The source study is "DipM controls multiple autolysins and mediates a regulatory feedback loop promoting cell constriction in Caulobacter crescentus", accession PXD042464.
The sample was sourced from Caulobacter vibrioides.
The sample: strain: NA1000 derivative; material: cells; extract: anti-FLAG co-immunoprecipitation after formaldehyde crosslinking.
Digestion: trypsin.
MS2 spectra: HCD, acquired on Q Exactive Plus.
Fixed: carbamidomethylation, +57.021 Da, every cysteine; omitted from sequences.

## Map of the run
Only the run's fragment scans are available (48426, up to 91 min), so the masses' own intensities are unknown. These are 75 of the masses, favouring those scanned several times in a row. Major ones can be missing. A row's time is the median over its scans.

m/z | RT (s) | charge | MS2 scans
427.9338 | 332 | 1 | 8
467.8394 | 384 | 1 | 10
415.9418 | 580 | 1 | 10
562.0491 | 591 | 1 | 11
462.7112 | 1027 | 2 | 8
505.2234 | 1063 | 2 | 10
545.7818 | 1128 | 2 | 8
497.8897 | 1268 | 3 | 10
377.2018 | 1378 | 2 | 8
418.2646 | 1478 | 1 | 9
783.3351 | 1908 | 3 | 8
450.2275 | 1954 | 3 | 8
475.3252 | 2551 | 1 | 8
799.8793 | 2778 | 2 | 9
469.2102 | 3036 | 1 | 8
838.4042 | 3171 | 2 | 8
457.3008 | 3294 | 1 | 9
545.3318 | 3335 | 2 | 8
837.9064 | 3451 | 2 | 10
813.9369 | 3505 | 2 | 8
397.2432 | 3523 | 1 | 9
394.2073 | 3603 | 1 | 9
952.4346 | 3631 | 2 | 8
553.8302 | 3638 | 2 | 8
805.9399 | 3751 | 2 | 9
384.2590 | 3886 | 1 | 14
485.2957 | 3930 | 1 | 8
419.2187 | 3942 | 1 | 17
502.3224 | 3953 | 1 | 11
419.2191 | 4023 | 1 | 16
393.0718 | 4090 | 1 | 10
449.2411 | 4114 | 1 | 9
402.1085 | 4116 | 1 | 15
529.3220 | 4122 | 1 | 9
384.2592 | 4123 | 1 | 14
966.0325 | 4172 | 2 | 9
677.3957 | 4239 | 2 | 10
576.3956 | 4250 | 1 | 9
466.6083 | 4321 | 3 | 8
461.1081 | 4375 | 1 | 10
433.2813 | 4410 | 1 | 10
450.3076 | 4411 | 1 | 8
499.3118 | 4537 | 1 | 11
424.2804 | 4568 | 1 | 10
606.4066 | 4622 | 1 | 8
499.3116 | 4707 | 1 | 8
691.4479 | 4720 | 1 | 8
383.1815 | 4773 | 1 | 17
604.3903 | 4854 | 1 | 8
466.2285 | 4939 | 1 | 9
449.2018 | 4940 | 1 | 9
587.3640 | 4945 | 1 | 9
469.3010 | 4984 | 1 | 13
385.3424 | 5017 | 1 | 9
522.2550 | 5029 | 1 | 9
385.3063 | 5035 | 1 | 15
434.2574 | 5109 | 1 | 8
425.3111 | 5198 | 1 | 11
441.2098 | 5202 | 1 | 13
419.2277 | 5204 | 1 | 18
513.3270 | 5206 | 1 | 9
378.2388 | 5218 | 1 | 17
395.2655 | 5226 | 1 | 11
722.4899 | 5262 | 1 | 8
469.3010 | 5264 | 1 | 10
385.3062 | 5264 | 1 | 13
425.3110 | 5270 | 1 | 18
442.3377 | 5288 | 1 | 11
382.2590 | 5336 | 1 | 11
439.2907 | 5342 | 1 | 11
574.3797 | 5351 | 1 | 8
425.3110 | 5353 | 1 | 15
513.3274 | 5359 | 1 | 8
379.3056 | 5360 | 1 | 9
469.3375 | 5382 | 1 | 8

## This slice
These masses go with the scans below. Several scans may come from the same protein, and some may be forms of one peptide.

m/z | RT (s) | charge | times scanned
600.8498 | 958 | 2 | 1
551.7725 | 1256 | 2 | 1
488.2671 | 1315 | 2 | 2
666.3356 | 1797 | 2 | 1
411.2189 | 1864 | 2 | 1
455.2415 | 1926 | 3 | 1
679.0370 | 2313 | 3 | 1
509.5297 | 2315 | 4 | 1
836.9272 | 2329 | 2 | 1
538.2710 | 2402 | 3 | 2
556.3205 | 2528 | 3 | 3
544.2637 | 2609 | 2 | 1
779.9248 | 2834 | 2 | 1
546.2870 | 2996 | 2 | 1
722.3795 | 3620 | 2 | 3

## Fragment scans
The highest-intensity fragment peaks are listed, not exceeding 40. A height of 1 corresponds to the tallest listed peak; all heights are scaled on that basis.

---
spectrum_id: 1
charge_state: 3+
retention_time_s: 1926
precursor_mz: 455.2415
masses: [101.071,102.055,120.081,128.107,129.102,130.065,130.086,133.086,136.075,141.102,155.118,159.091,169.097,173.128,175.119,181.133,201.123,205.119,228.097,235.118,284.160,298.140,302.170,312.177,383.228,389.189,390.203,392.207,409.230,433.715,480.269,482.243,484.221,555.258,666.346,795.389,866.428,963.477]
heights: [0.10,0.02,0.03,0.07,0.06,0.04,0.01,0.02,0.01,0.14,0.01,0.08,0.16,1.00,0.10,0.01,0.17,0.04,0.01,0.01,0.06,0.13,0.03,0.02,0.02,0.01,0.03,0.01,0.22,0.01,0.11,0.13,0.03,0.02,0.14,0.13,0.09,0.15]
Assigned peaks:
102.055,imm E
141.102,internal-PA-CO
159.091,imm W
169.097,internal-PA
173.128,a2
175.119,y1
201.123,b2
205.119,y3²⁺
235.118,internal-PH
284.160,b3-H2O
298.140,internal-PAE
302.170,b3
312.177,y2
383.228,b4-H2O
389.189,y6-H2O²⁺
392.207,y3-NH3
409.230,y3
433.715,y7²⁺
480.269,y4
482.243,y8²⁺
484.221,internal-PAEW
555.258,internal-PAEWA
666.346,y5
795.389,y6
866.428,y7
963.477,y8
Interpretation: TVTVPAEWAPHR 99%

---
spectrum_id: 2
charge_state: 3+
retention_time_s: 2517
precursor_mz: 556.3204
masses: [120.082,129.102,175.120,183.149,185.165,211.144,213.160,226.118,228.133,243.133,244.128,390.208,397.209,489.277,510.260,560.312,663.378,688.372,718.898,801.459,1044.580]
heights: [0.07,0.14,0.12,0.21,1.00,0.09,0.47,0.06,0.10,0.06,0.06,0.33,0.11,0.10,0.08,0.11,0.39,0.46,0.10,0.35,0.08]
Assigned peaks:
175.120,y1
183.149,internal-PL-CO
185.165,a2
211.144,internal-PL
213.160,b2
228.133,internal-AVG
243.133,internal-IE
244.128,internal-DK
390.208,y4
397.209,internal-PLAD
489.277,y5
560.312,y6
663.378,y14²⁺
688.372,y8
718.898,y15-H2O²⁺
801.459,y9
1044.580,y11
Interpretation: VIEPLADKLGAAVGASR 99%

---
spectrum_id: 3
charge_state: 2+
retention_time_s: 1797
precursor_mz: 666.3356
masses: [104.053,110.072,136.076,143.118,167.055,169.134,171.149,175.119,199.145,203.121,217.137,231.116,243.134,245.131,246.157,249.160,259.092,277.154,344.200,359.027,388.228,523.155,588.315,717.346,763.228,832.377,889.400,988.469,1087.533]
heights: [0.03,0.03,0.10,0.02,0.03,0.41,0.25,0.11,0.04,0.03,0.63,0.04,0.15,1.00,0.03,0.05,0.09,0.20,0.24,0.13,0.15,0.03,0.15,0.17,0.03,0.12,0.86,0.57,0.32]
Assigned peaks:
104.053,imm M
171.149,internal-VV-CO
175.119,y1
199.145,internal-VV
203.121,internal-MV-CO
217.137,a2
231.116,internal-MV
245.131,b2
246.157,y2
344.200,b3
388.228,y4
588.315,y6
717.346,y7
832.377,y8
889.400,y9
988.469,y10
1087.533,y11
Interpretation: LMVVGDEAEAAAR 99%

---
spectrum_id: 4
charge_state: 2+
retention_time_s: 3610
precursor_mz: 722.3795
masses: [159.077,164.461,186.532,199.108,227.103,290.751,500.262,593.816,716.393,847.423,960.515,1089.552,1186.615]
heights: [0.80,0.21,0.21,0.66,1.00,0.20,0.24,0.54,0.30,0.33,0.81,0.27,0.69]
Assigned peaks:
159.077,b2
199.108,internal-PE-CO
227.103,internal-PE
593.816,y12²⁺
716.393,y8
847.423,y9
960.515,y10
1089.552,y11
1186.615,y12
Interpretation: SAVPELMDALAAAGK 90%

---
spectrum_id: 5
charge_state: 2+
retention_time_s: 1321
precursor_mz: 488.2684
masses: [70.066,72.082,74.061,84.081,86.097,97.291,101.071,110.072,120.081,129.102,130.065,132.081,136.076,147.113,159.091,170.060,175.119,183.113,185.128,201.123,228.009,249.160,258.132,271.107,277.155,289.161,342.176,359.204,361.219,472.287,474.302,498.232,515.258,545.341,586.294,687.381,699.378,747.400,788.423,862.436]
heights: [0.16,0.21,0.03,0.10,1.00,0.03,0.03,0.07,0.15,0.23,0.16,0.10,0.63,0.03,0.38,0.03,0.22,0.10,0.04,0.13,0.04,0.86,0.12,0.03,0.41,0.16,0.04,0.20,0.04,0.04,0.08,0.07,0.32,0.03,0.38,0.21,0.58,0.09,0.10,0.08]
Assigned peaks:
70.066,imm P
86.097,imm L/I
136.076,imm Y
175.119,y1
185.128,internal-IA
249.160,a2
258.132,y4²⁺
277.155,b2
289.161,y2
498.232,y4-NH3
515.258,y4
586.294,y5
699.378,y6
862.436,y7
Interpretation: LYIAPENR 99%
Apparently also in the isolation window: EVSDALSVR [z=2] - y3 361.219, y4 474.302, y5 545.341, y7 747.400

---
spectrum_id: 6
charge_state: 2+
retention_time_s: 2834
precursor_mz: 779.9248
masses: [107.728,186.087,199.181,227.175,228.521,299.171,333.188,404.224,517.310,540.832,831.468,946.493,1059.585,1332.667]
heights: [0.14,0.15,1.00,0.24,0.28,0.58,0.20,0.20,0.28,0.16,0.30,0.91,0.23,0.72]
Assigned peaks:
199.181,a2
227.175,b2
333.188,y3
404.224,y4
517.310,y5
831.468,y8
946.493,y9
1059.585,y10
1332.667,y13
Interpretation: ILGTDIDTNVLATGR 99%

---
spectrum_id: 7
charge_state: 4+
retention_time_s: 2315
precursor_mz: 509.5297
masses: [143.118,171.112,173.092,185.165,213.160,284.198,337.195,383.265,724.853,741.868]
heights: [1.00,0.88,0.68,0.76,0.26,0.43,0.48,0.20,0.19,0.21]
Assigned peaks:
143.118,a2
171.112,b2
173.092,internal-AT
185.165,internal-VL-CO
213.160,internal-VL
284.198,b3
383.265,b4
741.868,y13²⁺
Interpretation: AVLVVADNDNALLRDATHK 60%; or something else 40%

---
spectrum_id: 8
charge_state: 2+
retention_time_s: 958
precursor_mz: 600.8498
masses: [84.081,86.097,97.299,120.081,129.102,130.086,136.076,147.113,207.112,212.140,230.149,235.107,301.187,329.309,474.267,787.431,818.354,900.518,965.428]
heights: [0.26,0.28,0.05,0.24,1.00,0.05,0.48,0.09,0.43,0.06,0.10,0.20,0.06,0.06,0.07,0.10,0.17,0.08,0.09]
Assigned peaks:
84.081,imm K-NH3
86.097,imm L/I
129.102,y1-H2O
130.086,y1-NH3
147.113,y1
212.140,b2-H2O
230.149,b2
301.187,b3
474.267,y5
787.431,y8
900.518,y9
Interpretation: TKAIIEAAAANK 90%

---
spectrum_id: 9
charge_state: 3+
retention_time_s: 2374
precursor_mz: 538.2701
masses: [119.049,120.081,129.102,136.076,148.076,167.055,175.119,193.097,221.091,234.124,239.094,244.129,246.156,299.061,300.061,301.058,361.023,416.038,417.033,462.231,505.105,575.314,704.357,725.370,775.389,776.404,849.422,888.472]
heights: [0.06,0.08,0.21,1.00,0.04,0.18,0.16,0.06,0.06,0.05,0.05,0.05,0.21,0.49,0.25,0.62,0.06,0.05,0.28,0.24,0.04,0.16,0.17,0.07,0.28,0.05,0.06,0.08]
Assigned peaks:
120.081,imm F
136.076,imm Y
175.119,y1
193.097,a2
221.091,b2
244.129,internal-DK
246.156,y2
462.231,y4
575.314,y5
704.357,y6
725.370,y13²⁺
775.389,y7
888.472,y8
Interpretation: YGNFDKLAELSEAR 99%

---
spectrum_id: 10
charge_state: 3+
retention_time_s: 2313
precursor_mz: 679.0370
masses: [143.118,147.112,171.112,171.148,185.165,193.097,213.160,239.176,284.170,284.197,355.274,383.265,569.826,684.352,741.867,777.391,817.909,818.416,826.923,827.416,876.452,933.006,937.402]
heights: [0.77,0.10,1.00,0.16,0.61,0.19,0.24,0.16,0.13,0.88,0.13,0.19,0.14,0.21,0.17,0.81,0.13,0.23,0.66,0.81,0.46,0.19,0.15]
Assigned peaks:
143.118,a2
147.112,y1
171.112,b2
185.165,internal-VL-CO
213.160,internal-VL
284.170,y2
284.197,b3
383.265,b4
569.826,y10²⁺
684.352,y12²⁺
741.867,y13²⁺
777.391,y14²⁺
817.909,y15-H2O²⁺
818.416,y15-NH3²⁺
826.923,y15²⁺
876.452,b17²⁺
933.006,y17²⁺
Interpretation: AVLVVADNDNALLRDATHK 99%

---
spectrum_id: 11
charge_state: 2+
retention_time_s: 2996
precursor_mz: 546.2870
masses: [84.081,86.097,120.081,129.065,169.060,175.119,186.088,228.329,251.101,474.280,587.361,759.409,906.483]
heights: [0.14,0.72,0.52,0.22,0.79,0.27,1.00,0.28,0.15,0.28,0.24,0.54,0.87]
Assigned peaks:
86.097,imm L/I
120.081,imm F
169.060,b2-NH3
175.119,y1
186.088,b2
474.280,y3
587.361,y4
759.409,y6
906.483,y7
Interpretation: GQFGDIWLR 99%

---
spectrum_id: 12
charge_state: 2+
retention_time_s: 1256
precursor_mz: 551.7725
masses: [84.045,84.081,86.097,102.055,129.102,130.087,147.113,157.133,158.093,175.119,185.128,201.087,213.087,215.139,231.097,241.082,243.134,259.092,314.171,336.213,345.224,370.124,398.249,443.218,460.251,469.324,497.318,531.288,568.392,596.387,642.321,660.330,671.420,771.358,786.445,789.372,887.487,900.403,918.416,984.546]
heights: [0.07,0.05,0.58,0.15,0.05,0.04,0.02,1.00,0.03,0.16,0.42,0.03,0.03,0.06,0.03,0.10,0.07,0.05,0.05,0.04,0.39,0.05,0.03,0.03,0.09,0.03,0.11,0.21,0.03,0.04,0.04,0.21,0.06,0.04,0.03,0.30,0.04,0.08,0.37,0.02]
Assigned peaks:
84.045,imm E-H2O
86.097,imm L/I
102.055,imm E
157.133,a2
158.093,y1-NH3
175.119,y1
185.128,b2
201.087,internal-EA
215.139,internal-LE-CO
231.097,internal-EE-CO
241.082,internal-EE-H2O
243.134,internal-LE
259.092,internal-EE
314.171,b3
345.224,y3
460.251,y4
531.288,y5
642.321,y6-H2O
660.330,y6
771.358,y7-H2O
789.372,y7
900.403,y8-H2O
918.416,y8
Interpretation: ALEEEADGLR 99%
Apparently also in the isolation window: RLGAVVTATDVRPATK [z=3] - y1 147.113, b4 398.249, b5 497.318, b6 596.387, y6 671.420, y7 786.445, y8 887.487, b10 984.546

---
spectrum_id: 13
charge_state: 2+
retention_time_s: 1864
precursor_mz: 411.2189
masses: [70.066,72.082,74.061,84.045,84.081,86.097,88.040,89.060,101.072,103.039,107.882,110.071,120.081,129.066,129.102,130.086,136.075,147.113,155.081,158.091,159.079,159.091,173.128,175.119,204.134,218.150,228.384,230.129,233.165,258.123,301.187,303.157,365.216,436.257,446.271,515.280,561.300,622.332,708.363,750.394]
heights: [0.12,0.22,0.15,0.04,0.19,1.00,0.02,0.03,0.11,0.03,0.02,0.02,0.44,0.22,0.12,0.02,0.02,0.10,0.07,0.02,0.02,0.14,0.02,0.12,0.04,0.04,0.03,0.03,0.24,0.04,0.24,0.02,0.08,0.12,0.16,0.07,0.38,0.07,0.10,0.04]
Assigned peaks:
84.081,imm K-NH3
101.072,a2
120.081,imm F
129.066,b2
129.102,y1-H2O
130.086,y1-NH3
147.113,y1
159.091,imm W
218.150,y2
303.157,y5-NH3²⁺
365.216,y3
436.257,y4
622.332,y5
750.394,y7
Interpretation: AGAWAFAK 99%

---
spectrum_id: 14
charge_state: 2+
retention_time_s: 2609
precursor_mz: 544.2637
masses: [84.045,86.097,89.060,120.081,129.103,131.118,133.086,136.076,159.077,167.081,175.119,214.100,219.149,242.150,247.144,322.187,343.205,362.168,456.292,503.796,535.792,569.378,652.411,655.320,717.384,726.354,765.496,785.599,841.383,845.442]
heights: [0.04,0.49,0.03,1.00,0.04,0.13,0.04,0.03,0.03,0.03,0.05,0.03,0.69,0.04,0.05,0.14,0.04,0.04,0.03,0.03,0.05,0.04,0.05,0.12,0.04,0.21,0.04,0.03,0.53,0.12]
Assigned peaks:
84.045,imm E-H2O
120.081,imm F
175.119,y1
219.149,a2
247.144,b2
322.187,y2
362.168,b3
655.320,y5
726.354,y6
841.383,y7
Interpretation: FVDAGFEFR 99%

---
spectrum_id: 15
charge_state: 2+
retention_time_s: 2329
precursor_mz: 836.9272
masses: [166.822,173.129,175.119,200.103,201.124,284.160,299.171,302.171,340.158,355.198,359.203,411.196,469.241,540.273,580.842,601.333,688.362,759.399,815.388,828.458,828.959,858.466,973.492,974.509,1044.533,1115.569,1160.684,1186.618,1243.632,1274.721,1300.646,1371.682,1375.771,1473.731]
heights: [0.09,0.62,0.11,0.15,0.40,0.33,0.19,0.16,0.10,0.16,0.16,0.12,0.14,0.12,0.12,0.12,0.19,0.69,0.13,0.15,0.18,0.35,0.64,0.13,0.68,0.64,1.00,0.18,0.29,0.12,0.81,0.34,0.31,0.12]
Assigned peaks:
173.129,a2
175.119,y1
200.103,internal-GAA
201.124,b2
284.160,b3-H2O
302.171,b3
355.198,b4-H2O
359.203,y3
469.241,b6-H2O
540.273,b7-H2O
601.333,y5
688.362,y6
759.399,y7
815.388,b10
858.466,y8
973.492,y9
1044.533,y10
1115.569,y11
1243.632,y13
1300.646,y14
1371.682,y15
Interpretation: SITAGGAAADVASLESPR 99%

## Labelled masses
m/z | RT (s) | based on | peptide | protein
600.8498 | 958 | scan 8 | TKAIIEAAAANK | Zinc metalloprotease (A0A0H3CCN8)
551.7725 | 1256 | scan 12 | ALEEEADGLR | creS
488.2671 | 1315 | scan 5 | LYIAPENR | Zinc metalloprotease (A0A0H3CCN8)
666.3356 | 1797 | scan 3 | LMVVGDEAEAAAR | Porphyromonas-type peptidyl-arginine deiminase (A0A0H3C5E1)
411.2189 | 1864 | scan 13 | AGAWAFAK | Zinc metalloprotease (A0A0H3CCN8)
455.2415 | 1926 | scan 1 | TVTVPAEWAPHR | Porphyromonas-type peptidyl-arginine deiminase (A0A0H3C5E1)
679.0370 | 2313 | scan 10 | AVLVVADNDNALLRDATHK | Electron transfer flavoprotein subunit alpha (A0A0H3C7R1)
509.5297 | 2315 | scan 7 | AVLVVADNDNALLRDATHK (uncertain) | Electron transfer flavoprotein subunit alpha (A0A0H3C7R1), if the peptide is right
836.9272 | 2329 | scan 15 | SITAGGAAADVASLESPR | Zinc metalloprotease (A0A0H3CCN8)
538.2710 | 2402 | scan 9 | YGNFDKLAELSEAR | Zinc metalloprotease (A0A0H3CCN8)
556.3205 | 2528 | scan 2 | VIEPLADKLGAAVGASR | Electron transfer flavoprotein subunit alpha (A0A0H3C7R1)
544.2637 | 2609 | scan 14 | FVDAGFEFR | Zinc metalloprotease (A0A0H3CCN8)
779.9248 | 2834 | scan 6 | ILGTDIDTNVLATGR | Chemotaxis protein methyltransferase (A0A0H3C6W0)
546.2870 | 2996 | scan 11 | GQFGDIWLR | Porphyromonas-type peptidyl-arginine deiminase (A0A0H3C5E1)
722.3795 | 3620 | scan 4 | SAVPELMDALAAAGK | Electron transfer flavoprotein subunit alpha (A0A0H3C7R1)

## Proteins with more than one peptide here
- Scans 1, 3 and 11: 3 peptides of Porphyromonas-type peptidyl-arginine deiminase (CCNA_00211, A0A0H3C5E1). These scans cover residues 2-13, 54-66 and 79-87 of its 335 residues.
- Scans 2, 4 and 10: 3 peptides of Electron transfer flavoprotein subunit alpha (CCNA_00763, A0A0H3C7R1). These scans cover residues 2-20, 211-227 and 299-313 of its 313 residues. Scan 7 may belong here too.
- Scans 5, 8, 9, 13, 14 and 15: 6 peptides of Zinc metalloprotease (CCNA_03619, A0A0H3CCN8). These scans cover residues 42-59, 101-126, 353-361, 473-480 and 695-702 of its 706 residues.